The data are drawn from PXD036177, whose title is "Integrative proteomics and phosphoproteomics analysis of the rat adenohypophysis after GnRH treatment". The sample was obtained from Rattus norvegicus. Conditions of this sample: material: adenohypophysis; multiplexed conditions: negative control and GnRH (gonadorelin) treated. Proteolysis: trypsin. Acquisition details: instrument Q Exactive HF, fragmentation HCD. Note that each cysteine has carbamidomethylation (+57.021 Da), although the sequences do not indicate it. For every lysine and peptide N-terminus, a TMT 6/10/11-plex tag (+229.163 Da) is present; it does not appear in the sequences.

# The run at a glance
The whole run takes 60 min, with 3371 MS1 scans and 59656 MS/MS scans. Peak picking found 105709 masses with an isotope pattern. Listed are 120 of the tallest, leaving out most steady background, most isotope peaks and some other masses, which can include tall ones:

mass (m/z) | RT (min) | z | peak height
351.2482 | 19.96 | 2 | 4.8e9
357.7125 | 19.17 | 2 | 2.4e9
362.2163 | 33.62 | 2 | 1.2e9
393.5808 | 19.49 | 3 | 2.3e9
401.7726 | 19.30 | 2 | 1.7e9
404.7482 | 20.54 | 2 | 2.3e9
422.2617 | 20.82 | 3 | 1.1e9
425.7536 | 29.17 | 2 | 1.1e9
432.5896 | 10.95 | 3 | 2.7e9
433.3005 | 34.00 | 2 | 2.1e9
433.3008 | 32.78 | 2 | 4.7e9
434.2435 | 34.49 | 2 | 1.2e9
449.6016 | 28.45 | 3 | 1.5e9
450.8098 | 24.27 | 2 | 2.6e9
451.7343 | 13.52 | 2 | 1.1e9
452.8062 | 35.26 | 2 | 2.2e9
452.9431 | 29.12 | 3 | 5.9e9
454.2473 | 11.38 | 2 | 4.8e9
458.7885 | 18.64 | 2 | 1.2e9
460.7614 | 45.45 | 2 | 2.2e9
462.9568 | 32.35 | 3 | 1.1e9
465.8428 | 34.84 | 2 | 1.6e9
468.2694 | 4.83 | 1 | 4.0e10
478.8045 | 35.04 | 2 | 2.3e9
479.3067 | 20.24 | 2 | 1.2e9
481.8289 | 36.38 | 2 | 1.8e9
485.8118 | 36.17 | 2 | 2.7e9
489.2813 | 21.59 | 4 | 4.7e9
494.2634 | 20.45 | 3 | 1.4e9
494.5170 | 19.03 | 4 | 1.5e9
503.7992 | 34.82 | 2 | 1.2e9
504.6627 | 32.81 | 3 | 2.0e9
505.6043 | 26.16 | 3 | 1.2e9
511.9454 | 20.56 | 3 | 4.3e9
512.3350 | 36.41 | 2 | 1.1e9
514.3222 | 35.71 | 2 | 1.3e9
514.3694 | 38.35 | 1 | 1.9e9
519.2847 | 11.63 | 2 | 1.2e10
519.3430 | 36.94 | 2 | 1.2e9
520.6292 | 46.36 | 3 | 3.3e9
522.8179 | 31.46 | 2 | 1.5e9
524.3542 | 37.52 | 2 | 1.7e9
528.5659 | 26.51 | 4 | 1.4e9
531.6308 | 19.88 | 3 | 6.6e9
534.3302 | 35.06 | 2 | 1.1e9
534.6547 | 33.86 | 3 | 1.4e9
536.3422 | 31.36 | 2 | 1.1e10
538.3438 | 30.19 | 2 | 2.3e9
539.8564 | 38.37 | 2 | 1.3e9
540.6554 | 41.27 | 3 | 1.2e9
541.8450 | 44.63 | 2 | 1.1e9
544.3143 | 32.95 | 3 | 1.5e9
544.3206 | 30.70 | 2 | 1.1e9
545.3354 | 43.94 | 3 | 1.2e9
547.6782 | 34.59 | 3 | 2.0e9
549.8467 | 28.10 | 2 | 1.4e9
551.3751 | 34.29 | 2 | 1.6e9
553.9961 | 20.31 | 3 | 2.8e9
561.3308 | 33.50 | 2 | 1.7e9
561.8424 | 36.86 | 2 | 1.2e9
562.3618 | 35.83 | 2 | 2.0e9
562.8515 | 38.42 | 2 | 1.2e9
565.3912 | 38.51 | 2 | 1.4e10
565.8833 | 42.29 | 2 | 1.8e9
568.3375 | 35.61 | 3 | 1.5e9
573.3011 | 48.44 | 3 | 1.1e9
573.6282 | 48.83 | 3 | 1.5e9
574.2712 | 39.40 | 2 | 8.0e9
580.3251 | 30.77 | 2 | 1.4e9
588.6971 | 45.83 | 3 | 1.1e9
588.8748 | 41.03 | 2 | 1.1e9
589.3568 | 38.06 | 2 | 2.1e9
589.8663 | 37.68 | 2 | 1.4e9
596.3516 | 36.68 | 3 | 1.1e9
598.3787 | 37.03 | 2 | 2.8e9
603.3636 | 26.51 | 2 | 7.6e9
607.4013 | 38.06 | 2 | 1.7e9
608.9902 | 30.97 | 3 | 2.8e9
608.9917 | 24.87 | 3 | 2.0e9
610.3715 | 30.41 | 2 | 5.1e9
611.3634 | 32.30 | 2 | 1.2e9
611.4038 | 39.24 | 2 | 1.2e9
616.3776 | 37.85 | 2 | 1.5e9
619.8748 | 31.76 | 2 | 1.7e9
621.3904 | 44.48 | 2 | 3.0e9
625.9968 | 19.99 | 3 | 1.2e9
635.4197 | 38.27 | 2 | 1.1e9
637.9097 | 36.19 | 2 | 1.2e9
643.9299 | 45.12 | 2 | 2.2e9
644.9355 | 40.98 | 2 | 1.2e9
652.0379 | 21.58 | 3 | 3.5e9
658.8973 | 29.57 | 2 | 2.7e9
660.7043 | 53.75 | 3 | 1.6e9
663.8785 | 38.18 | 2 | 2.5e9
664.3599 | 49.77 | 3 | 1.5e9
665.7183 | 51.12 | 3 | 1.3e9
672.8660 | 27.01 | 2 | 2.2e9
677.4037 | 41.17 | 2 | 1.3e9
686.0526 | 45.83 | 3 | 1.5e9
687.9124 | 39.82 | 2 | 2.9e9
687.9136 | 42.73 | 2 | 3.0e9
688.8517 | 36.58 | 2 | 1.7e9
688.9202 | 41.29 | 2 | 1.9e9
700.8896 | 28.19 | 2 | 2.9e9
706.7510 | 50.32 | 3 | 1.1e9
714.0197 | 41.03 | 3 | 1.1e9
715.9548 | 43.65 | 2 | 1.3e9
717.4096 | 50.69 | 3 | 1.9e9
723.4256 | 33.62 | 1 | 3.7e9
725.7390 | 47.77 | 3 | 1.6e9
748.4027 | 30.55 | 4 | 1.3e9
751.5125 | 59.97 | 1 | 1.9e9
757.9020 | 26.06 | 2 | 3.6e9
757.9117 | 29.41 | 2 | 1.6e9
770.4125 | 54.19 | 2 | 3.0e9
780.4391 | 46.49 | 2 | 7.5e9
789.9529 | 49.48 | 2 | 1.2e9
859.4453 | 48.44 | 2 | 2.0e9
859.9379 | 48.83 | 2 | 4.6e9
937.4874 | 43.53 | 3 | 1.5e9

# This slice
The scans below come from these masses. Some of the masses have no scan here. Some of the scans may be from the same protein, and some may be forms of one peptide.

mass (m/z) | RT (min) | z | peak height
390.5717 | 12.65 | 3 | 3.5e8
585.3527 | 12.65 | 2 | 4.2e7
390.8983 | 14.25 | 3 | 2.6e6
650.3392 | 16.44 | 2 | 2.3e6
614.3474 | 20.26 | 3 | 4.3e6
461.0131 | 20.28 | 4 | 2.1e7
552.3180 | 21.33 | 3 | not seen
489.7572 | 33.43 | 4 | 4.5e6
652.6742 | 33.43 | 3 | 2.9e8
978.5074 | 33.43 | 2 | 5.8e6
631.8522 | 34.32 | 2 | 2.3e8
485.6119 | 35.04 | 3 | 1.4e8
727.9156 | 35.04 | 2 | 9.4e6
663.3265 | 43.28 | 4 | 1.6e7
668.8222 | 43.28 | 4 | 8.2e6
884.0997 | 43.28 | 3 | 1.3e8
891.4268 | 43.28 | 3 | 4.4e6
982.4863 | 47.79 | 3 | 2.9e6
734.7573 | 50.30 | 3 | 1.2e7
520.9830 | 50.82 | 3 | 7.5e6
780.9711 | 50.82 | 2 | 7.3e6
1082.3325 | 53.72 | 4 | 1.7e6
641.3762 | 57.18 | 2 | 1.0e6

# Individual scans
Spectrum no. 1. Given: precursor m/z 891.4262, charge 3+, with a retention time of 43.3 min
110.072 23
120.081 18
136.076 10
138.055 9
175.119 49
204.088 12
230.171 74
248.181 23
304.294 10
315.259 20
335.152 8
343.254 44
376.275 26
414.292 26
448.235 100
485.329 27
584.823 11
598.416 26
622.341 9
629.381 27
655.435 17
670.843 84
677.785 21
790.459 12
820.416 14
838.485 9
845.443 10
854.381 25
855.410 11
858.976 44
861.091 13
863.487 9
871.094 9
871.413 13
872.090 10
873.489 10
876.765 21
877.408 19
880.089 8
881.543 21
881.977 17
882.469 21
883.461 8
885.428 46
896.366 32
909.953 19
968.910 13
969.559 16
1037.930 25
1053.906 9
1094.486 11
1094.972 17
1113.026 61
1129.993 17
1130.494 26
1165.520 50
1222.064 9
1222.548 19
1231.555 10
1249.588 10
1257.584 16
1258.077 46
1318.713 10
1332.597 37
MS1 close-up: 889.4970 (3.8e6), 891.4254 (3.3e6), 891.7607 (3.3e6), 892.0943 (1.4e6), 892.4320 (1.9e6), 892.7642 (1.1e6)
Assignment: LAALGPEGAHGDTTFEYQDLCR + a sodium ion in place of a proton (+21.982 Da) (site open) [highly likely, 90%]
Identified fragments:
- 175.119: y1
- 335.152: y2
- 448.235: y3
- 854.381: y6
- 1130.494: y8
- 1231.555: y9
- 1332.597: y10
- 896.366: y15^2
- 1037.930: y18^2
- 1094.486: y19^2
- 1129.993: y20^2
- 1165.520: y21^2
- 343.254: b1
- 414.292: b2
- 485.329: b3
- 598.416: b4
- 655.435: b5
- 881.543: b7
- 670.843: b12^2
- 909.953: b16^2
- 1113.026: b19^2
- 1249.588: b21^2
- 315.259: a1
- 885.428: prec-H2O^3
- 110.072: imm H
- 120.081: imm F
- 136.076: imm Y
- 230.171: cleaved tag

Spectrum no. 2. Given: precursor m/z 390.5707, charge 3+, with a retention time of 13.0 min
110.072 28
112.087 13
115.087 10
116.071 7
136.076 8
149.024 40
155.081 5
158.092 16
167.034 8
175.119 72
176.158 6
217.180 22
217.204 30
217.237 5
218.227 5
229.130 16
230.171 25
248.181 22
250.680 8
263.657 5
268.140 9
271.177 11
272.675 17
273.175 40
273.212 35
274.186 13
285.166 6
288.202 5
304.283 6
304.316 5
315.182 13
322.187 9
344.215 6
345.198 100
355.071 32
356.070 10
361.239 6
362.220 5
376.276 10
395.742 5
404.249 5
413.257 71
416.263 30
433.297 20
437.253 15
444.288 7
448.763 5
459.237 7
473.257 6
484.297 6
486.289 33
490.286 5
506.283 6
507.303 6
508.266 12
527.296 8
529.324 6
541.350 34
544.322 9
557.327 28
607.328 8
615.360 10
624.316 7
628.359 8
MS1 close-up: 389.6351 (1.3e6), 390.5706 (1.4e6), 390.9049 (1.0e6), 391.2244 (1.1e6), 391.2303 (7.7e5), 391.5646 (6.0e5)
Assignment: DQRPGLVR [almost certain, 99%]
Identified fragments:
- 175.119: y1
- 274.186: y2
- 541.350: y5
- 271.177: y5^2
- 413.257: y7^2
- 345.198: b1
- 473.257: b2
- 315.182: b3^2
- 448.763: b6^2
- 158.092: y1-NH3
- 112.087: imm R-NH3
- 230.171: cleaved tag

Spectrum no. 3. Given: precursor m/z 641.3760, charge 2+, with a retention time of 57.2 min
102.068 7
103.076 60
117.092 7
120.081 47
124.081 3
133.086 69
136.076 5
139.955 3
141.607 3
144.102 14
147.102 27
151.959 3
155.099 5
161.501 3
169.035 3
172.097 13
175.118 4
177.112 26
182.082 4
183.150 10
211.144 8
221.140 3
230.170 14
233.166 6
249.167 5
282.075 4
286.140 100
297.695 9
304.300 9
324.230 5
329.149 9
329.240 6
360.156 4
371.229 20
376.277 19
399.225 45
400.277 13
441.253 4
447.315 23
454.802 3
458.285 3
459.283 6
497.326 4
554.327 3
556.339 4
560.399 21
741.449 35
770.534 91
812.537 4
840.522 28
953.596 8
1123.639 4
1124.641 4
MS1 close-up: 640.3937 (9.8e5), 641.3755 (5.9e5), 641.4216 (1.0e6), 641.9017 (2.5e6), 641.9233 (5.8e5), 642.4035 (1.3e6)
Assignment: VAPPFVLFY [almost certain, 99%]
Identified fragments:
- 182.082: y1
- 329.149: y2
- 329.240: b1
- 400.277: b2
- 497.326: b3
- 741.449: b5
- 840.522: b6
- 953.596: b7
- 120.081: imm F
- 136.076: imm Y
- 230.170: cleaved tag

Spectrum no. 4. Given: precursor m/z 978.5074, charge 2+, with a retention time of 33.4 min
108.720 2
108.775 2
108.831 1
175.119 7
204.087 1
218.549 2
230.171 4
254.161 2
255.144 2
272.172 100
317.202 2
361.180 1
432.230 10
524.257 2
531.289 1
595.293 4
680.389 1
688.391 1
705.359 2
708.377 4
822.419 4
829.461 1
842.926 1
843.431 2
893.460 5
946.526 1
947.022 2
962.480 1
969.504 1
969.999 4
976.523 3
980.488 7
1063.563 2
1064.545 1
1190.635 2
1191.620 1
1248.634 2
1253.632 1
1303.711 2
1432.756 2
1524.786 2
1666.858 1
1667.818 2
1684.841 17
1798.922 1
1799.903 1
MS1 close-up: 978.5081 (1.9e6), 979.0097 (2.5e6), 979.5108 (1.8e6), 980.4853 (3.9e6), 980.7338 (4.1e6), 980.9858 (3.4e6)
Assignment: SDYINASPIIEHDPR [almost certain, 99%]
Identified fragments:
- 175.119: y1
- 272.172: y2
- 524.257: y4
- 976.523: y8
- 1063.563: y9
- 1248.634: y11
- 1524.786: y13
- 317.202: b1
- 432.230: b2
- 595.293: b3
- 708.377: b4
- 822.419: b5
- 893.460: b6
- 980.488: b7
- 1190.635: b9
- 1303.711: b10
- 1432.756: b11
- 1684.841: b13
- 842.926: b13^2
- 254.161: y2-H2O
- 255.144: y2-NH3
- 962.480: b7-H2O
- 1667.818: b13-NH3
- 969.504: prec-H2O^2
- 969.999: prec-NH3^2
- 705.359: int. PIIEHD
- 230.171: cleaved tag
- 843.431: b13^2+i

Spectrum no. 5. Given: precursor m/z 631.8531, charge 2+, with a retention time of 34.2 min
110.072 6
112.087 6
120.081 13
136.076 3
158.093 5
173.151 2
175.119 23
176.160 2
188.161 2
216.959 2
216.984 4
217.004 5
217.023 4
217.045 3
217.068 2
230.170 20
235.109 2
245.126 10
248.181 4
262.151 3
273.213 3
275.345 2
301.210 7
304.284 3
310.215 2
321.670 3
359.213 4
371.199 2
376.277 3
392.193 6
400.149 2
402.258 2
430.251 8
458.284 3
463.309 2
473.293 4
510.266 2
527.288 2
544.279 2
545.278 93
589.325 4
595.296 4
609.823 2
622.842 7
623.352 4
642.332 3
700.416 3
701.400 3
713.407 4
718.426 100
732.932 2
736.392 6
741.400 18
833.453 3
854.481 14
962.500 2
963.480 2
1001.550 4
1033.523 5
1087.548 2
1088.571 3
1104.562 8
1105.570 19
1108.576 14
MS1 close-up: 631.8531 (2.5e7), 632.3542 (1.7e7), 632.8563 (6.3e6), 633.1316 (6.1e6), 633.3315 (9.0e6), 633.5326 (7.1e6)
Assignment: AEDPVLFSR [almost certain, 99%]
Identified fragments:
- 175.119: y1
- 262.151: y2
- 718.426: y6
- 833.453: y7
- 962.500: y8
- 301.210: b1
- 430.251: b2
- 545.278: b3
- 642.332: b4
- 741.400: b5
- 854.481: b6
- 1001.550: b7
- 158.093: y1-NH3
- 245.126: y2-NH3
- 392.193: y3-NH3
- 700.416: y6-H2O
- 701.400: y6-NH3
- 273.213: a1
- 402.258: a2
- 713.407: a5
- 622.842: prec-H2O^2
- 235.109: int. FS
- 310.215: int. PVL
- 112.087: imm R-NH3
- 120.081: imm F
- 230.170: cleaved tag

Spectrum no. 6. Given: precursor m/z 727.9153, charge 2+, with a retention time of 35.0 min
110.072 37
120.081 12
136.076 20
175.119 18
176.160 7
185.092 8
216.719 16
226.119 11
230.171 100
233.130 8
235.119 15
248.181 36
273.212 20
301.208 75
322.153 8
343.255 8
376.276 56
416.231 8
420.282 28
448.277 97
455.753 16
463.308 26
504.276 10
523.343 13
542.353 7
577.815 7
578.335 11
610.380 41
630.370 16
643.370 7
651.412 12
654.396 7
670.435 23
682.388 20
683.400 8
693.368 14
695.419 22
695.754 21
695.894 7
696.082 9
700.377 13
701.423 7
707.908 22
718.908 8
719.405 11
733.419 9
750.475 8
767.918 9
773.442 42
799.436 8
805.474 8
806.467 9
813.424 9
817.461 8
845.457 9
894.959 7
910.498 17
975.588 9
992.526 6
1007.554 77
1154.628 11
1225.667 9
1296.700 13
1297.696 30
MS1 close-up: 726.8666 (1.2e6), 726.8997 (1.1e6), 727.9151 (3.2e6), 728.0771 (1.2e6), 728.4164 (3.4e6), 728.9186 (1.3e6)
Assignment: AFPHYFSK [almost certain, 99%]
Identified fragments:
- 376.276: y1
- 463.308: y2
- 610.380: y3
- 773.442: y4
- 910.498: y5
- 455.753: y5^2
- 1007.554: y6
- 504.276: y6^2
- 1154.628: y7
- 577.815: y7^2
- 301.208: b1
- 448.277: b2
- 682.388: b4
- 845.457: b5
- 992.526: b6
- 273.212: a1
- 420.282: a2
- 654.396: a4
- 817.461: a5
- 718.908: prec-H2O^2
- 719.405: prec-NH3^2
- 235.119: int. PH
- 110.072: imm H
- 120.081: imm F
- 136.076: imm Y
- 230.171: cleaved tag

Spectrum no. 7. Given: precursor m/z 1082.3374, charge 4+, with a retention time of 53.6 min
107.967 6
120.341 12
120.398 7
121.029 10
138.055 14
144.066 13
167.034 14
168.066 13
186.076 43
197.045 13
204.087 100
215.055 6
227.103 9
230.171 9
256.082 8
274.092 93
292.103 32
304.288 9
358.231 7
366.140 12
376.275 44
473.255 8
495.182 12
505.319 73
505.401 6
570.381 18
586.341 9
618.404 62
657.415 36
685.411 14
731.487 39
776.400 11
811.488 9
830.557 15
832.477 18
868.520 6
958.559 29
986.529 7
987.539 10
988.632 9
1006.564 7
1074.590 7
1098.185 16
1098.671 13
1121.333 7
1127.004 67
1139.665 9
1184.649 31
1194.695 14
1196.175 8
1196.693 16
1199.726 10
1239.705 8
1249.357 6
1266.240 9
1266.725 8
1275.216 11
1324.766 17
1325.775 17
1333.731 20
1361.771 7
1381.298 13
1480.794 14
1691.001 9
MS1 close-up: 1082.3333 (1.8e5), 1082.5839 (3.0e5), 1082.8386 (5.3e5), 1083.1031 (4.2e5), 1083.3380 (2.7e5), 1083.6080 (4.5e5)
Assignment: QVLSPGFPEPPKTSSPLGISAVLLEK with O-linked sugar of composition HexNAc1Hex1NeuAc2 (+947.323 Da) (unlocalised) [highly likely, 90%]
Identified fragments:
- 376.275: y1
- 505.319: y2
- 618.404: y3
- 731.487: y4
- 830.557: y5
- 988.632: y7
- 1098.185: y17^2
- 358.231: b1
- 570.381: b3
- 657.415: b4
- 811.488: b6
- 958.559: b7
- 1184.649: b9
- 868.520: b12^2
- 1139.665: b18^2
- 1196.175: b19^2
- 1239.705: b20^2
- 1275.216: b21^2
- 1324.766: b22^2
- 1381.298: b23^2
- 1266.240: b21-H2O^2
- 1266.725: b21-NH3^2
- 138.055: ox HexNAc fragment
- 144.066: ox HexNAc fragment
- 168.066: ox HexNAc-2H2O
- 186.076: ox HexNAc-H2O
- 204.087: ox HexNAc
- 274.092: ox NeuAc-H2O
- 292.103: ox NeuAc
- 366.140: ox HexHexNAc
- 1127.004: Y0^3
- 1194.695: Y1^3
- 227.103: int. PE
- 230.171: cleaved tag

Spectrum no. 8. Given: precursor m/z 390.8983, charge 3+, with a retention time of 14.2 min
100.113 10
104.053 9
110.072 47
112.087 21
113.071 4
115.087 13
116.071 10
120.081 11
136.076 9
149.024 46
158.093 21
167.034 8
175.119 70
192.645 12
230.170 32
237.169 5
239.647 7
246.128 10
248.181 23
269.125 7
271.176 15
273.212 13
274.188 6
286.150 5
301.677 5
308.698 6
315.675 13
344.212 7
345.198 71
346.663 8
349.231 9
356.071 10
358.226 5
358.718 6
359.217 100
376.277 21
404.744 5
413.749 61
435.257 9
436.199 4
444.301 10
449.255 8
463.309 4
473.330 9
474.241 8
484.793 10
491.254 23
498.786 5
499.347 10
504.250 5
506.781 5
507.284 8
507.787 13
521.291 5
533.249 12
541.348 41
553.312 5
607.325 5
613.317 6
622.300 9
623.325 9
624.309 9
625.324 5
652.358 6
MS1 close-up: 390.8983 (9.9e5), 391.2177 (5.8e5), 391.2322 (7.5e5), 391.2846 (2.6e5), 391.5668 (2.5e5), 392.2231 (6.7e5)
Relative to scan 2, this peptide measures about 0.98 Da heavier. The peaks in common include scan 2's b1, y1, y2, y5 and y5^2. Moved by the same mass, divided by the ion's charge: that scan's b2 to 474.241, b3^2 to 315.675, b6^2 to 449.255, y7^2 to 413.749.
Assignment: DQ(+0.98)RPGLVR [almost certain, 99%]
Identified fragments:
- 175.119: y1
- 274.188: y2
- 541.348: y5
- 271.176: y5^2
- 349.231: y6^2
- 413.749: y7^2
- 345.198: b1
- 474.241: b2
- 315.675: b3^2
- 449.255: b6^2
- 498.786: b7^2
- 158.093: y1-NH3
- 613.317: b3-NH3
- 112.087: imm R-NH3
- 230.170: cleaved tag

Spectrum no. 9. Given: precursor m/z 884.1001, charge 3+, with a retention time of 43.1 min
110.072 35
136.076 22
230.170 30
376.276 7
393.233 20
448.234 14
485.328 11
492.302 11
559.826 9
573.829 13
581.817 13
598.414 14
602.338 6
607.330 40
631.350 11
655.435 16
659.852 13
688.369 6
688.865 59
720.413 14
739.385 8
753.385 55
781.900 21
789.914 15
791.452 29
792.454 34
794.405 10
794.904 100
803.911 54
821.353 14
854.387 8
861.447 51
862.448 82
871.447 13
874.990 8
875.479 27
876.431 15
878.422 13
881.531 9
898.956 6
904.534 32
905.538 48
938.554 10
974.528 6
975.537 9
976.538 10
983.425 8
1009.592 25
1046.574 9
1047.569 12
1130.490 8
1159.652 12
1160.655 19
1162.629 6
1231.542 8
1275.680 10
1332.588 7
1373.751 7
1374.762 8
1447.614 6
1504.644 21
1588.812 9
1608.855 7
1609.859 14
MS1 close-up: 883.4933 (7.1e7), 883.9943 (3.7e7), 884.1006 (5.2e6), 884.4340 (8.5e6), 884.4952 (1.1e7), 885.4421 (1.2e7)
Relative to scan 1, the neutral mass is about 21.98 Da lighter. The peaks in common include scan 1's b4, b5, b7, y3, y6, y8, y9 and y10. Moved by the same mass, divided by the ion's charge: scan 1's b12^2 to 659.852, b16^2 to 898.956.
Assignment: LAALGPEGAHGDTTFEYQDLCR [almost certain, 99%]
Identified fragments:
- 448.234: y3
- 854.387: y6
- 983.425: y7
- 1130.490: y8
- 1231.542: y9
- 1332.588: y10
- 1447.614: y11
- 1504.644: y12
- 821.353: y13^2
- 485.328: b3
- 598.414: b4
- 655.435: b5
- 881.531: b7
- 938.554: b8
- 1009.592: b9
- 573.829: b10^2
- 602.338: b11^2
- 659.852: b12^2
- 898.956: b16^2
- 878.422: prec-NH3^3
- 110.072: imm H
- 136.076: imm Y
- 230.170: cleaved tag

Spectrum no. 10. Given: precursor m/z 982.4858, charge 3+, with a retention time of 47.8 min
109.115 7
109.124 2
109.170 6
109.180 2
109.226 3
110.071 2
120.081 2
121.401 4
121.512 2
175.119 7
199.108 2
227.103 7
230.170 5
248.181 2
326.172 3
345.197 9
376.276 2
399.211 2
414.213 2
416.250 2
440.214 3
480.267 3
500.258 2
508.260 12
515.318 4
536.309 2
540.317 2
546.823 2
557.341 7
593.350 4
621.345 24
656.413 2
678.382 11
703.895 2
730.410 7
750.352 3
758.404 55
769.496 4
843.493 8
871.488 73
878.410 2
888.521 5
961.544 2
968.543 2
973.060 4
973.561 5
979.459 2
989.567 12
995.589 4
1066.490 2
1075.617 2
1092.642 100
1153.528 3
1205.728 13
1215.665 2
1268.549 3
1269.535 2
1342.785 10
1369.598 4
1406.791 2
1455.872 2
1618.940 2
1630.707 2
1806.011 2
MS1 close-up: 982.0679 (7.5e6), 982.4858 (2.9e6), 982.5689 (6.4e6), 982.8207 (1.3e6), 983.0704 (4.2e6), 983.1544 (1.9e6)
Assignment: WVYPLTPEVNFTDSSTQSYTHSR picked at isotope +1 [highly likely, 90%]
Identified fragments:
- 175.119: y1
- 399.211: y3
- 500.258: y4
- 750.352: y6
- 878.410: y7
- 979.459: y8
- 1066.490: y9
- 1153.528: y10
- 1268.549: y11
- 1369.598: y12
- 1630.707: y14
- 416.250: b1
- 515.318: b2
- 678.382: b3
- 888.521: b5
- 989.567: b6
- 1215.665: b8
- 110.071: imm H
- 120.081: imm F
- 230.170: cleaved tag

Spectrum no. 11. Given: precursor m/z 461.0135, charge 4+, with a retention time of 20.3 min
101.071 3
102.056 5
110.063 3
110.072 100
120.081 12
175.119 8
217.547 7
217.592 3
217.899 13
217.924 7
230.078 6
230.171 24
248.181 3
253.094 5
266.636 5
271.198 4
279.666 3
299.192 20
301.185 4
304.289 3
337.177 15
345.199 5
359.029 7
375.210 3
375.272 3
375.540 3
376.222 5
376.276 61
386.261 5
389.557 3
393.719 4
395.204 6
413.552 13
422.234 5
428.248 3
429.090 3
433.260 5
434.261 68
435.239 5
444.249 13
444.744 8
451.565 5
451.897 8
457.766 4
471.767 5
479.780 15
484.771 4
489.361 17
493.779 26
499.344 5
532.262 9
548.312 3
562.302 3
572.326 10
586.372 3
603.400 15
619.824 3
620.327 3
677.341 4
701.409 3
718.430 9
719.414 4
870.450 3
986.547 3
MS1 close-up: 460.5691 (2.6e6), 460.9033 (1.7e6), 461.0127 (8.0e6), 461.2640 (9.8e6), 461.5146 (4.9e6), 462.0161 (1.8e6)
Assignment: GRDDITVHDNIK [almost certain, 99%]
Identified fragments:
- 376.276: y1
- 489.361: y2
- 603.400: y3
- 718.430: y4
- 428.248: y5^2
- 279.666: b3^2
- 337.177: b4^2
- 393.719: b5^2
- 444.249: b6^2
- 986.547: b7
- 493.779: b7^2
- 562.302: b8^2
- 375.210: b8^3
- 619.824: b9^2
- 413.552: b9^3
- 451.565: b10^3
- 586.372: y3-NH3
- 701.409: y4-NH3
- 870.450: b6-NH3
- 435.239: b6-H2O^2
- 484.771: b7-H2O^2
- 230.078: int. DN
- 253.094: int. HD
- 110.072: imm H
- 230.171: cleaved tag
- 451.897: b10^3+i
- 620.327: b9^2+i

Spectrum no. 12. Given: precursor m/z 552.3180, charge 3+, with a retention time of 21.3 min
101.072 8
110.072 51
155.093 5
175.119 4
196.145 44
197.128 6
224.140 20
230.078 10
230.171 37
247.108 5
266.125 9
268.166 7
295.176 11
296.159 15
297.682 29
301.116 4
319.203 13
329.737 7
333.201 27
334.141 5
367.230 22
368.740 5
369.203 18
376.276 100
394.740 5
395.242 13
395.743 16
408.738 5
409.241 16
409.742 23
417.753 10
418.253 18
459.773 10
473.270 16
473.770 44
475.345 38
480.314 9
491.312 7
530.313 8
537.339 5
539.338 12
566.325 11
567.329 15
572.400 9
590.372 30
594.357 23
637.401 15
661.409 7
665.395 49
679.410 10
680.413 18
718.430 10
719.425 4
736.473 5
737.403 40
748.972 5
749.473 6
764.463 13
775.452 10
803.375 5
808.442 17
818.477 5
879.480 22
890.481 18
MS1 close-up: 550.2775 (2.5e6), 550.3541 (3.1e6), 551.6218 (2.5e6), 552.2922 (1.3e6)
Assignment: HLGGAVN(+0.98)GGADVK picked at isotope +1 [highly likely, 90%]
Identified fragments:
- 376.276: y1
- 475.345: y2
- 590.372: y3
- 661.409: y4
- 718.430: y5
- 775.452: y6
- 890.481: y7
- 367.230: b1
- 480.314: b2
- 537.339: b3
- 594.357: b4
- 297.682: b4^2
- 665.395: b5
- 333.201: b5^2
- 764.463: b6
- 637.401: a5
- 230.078: int. N(+0.98)GG
- 301.116: int. N(+0.98)GGA
- 110.072: imm H
- 230.171: cleaved tag

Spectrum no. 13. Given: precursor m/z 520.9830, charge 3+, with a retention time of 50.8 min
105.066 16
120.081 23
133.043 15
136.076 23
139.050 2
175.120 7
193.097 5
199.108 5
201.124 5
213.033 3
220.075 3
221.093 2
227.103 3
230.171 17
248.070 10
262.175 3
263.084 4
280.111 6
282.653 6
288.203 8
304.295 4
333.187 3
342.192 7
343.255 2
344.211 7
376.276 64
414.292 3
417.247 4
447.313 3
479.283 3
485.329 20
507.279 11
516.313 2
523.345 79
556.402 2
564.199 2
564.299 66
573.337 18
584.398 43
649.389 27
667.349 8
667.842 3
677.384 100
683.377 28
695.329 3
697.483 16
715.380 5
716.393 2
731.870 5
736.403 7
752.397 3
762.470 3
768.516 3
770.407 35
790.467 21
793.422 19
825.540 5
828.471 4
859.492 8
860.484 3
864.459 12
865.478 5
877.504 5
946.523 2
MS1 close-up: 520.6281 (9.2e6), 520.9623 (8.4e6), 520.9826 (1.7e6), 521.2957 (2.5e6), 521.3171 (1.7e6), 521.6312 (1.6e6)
Assignment: LAAVLAGYGVELR [almost certain, 99%]
Identified fragments:
- 175.120: y1
- 288.203: y2
- 417.247: y3
- 516.313: y4
- 573.337: y5
- 736.403: y6
- 793.422: y7
- 864.459: y8
- 343.255: b1
- 414.292: b2
- 485.329: b3
- 584.398: b4
- 697.483: b5
- 768.516: b6
- 825.540: b7
- 556.402: a4
- 136.076: imm Y
- 230.171: cleaved tag
Looks chimeric with: NYGLLSCFK (3+, m/z 520.63): y1 376.276, b2 507.279, y2 523.345, b3 564.299, b4 677.384, y3 683.377, y4 770.407, b5 790.467, b6 877.504

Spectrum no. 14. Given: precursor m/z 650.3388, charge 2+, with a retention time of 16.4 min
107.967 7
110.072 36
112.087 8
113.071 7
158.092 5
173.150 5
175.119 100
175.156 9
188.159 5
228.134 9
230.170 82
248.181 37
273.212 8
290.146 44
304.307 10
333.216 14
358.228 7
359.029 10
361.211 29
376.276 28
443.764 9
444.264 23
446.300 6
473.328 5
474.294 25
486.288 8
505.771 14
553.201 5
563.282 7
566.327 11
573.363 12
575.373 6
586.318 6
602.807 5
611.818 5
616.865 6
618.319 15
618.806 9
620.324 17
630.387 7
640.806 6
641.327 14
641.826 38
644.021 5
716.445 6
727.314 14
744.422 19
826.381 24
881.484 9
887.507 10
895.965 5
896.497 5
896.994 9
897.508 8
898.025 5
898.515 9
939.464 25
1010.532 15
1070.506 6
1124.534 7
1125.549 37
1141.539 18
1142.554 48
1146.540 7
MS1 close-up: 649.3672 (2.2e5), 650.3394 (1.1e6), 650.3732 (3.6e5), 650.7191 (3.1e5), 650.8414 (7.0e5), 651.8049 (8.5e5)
Assignment: MIVGNHEDR [almost certain, 99%]
Identified fragments:
- 175.119: y1
- 290.146: y2
- 727.314: y6
- 826.381: y7
- 939.464: y8
- 361.211: b1
- 474.294: b2
- 573.363: b3
- 630.387: b4
- 744.422: b5
- 881.484: b6
- 1010.532: b7
- 505.771: b7^2
- 1125.549: b8
- 563.282: b8^2
- 158.092: y1-NH3
- 333.216: a1
- 446.300: a2
- 641.327: prec-H2O^2
- 641.826: prec-NH3^2
- 110.072: imm H
- 112.087: imm R-NH3
- 230.170: cleaved tag

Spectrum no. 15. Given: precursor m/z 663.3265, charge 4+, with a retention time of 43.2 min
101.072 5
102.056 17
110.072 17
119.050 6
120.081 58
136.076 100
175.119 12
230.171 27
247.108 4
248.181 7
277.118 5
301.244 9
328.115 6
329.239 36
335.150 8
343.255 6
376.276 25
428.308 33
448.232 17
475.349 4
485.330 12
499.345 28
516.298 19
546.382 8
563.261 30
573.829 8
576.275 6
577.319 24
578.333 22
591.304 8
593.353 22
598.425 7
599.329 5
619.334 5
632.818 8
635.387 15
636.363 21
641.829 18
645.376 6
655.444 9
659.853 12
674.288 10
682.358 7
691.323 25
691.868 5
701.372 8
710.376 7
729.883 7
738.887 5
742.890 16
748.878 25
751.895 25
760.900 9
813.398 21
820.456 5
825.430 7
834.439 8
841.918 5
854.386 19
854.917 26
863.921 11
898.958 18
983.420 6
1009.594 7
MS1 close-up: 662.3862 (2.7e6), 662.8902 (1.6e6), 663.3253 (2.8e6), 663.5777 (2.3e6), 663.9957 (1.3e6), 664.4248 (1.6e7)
The same neutral mass as scan 9, at another charge and at about the same time. Recurring here: scan 9's b5, b9, b10^2, b12^2, b16^2, y3, y6 and y7.
Assignment: LAALGPEGAHGDTTFEYQDLCR [almost certain, 99%]
Identified fragments:
- 175.119: y1
- 335.150: y2
- 448.232: y3
- 563.261: y4
- 691.323: y5
- 854.386: y6
- 983.420: y7
- 343.255: b1
- 485.330: b3
- 655.444: b5
- 1009.594: b9
- 573.829: b10^2
- 659.853: b12^2
- 710.376: b13^2
- 760.900: b14^2
- 834.439: b15^2
- 898.958: b16^2
- 674.288: y5-NH3
- 701.372: b13-H2O^2
- 751.895: b14-H2O^2
- 825.430: b15-H2O^2
- 277.118: int. FE
- 101.072: imm Q
- 102.056: imm E
- 110.072: imm H
- 120.081: imm F
- 136.076: imm Y
- 230.171: cleaved tag

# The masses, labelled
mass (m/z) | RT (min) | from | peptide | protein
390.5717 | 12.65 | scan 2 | DQRPGLVR | Ptprn
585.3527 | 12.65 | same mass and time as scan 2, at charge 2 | DQRPGLVR | Ptprn
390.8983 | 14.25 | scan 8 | DQ(+0.98)RPGLVR | Ptprn
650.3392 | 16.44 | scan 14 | MIVGNHEDR | Gpat4
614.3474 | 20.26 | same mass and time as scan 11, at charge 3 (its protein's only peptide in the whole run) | GRDDITVHDNIK | Maneal (rests on one peptide)
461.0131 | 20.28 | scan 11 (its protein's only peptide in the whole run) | GRDDITVHDNIK | Maneal (rests on one peptide)
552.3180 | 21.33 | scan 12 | HLGGAVN(+0.98)GGADVK picked at isotope +1 | Ptprn
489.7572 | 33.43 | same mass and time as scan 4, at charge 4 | SDYINASPIIEHDPR | Ptprn
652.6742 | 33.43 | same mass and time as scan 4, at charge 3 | SDYINASPIIEHDPR | Ptprn
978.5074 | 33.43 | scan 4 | SDYINASPIIEHDPR | Ptprn
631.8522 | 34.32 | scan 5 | AEDPVLFSR | Ptprn
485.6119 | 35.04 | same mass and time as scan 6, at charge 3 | AFPHYFSK | Uqcrq
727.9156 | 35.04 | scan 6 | AFPHYFSK | Uqcrq
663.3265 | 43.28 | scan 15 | LAALGPEGAHGDTTFEYQDLCR | Ptprn
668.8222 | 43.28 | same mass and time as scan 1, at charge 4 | LAALGPEGAHGDTTFEYQDLCR and a sodium ion in place of a proton (+21.982 Da), position not fixed by the fragments | Ptprn
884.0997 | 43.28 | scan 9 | LAALGPEGAHGDTTFEYQDLCR | Ptprn
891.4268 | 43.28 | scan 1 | LAALGPEGAHGDTTFEYQDLCR, carrying a sodium ion in place of a proton (+21.982 Da) at an undetermined site | Ptprn
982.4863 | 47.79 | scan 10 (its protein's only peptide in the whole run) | WVYPLTPEVNFTDSSTQSYTHSR picked at isotope +1 | Eif2b5 (rests on one peptide)
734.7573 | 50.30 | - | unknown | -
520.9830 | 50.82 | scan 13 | LAAVLAGYGVELR | Ptprn
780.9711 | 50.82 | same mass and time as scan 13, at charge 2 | LAAVLAGYGVELR | Ptprn
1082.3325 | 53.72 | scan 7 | QVLSPGFPEPPKTSSPLGISAVLLEK plus O-linked sugar of composition HexNAc1Hex1NeuAc2 (+947.323 Da), site not determined | Ptprn
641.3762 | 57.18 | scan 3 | VAPPFVLFY | Uqcrq

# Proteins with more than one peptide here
- Scans 1, 2, 4, 5, 7, 8, 9, 12, 13 and 15: 7 peptides of Receptor-type tyrosine-protein phosphatase-like N (Ptprn, Q63259). These scans cover residues 241-249, 341-353, 377-389, 426-451, 616-637, 766-780 and 951-958 of its 983 residues.
- Scans 3 and 6: 2 peptides of Cytochrome b-c1 complex subunit 8 (Uqcrq, Q7TQ16). These scans cover residues 26-33 and 49-57 of its 82 residues.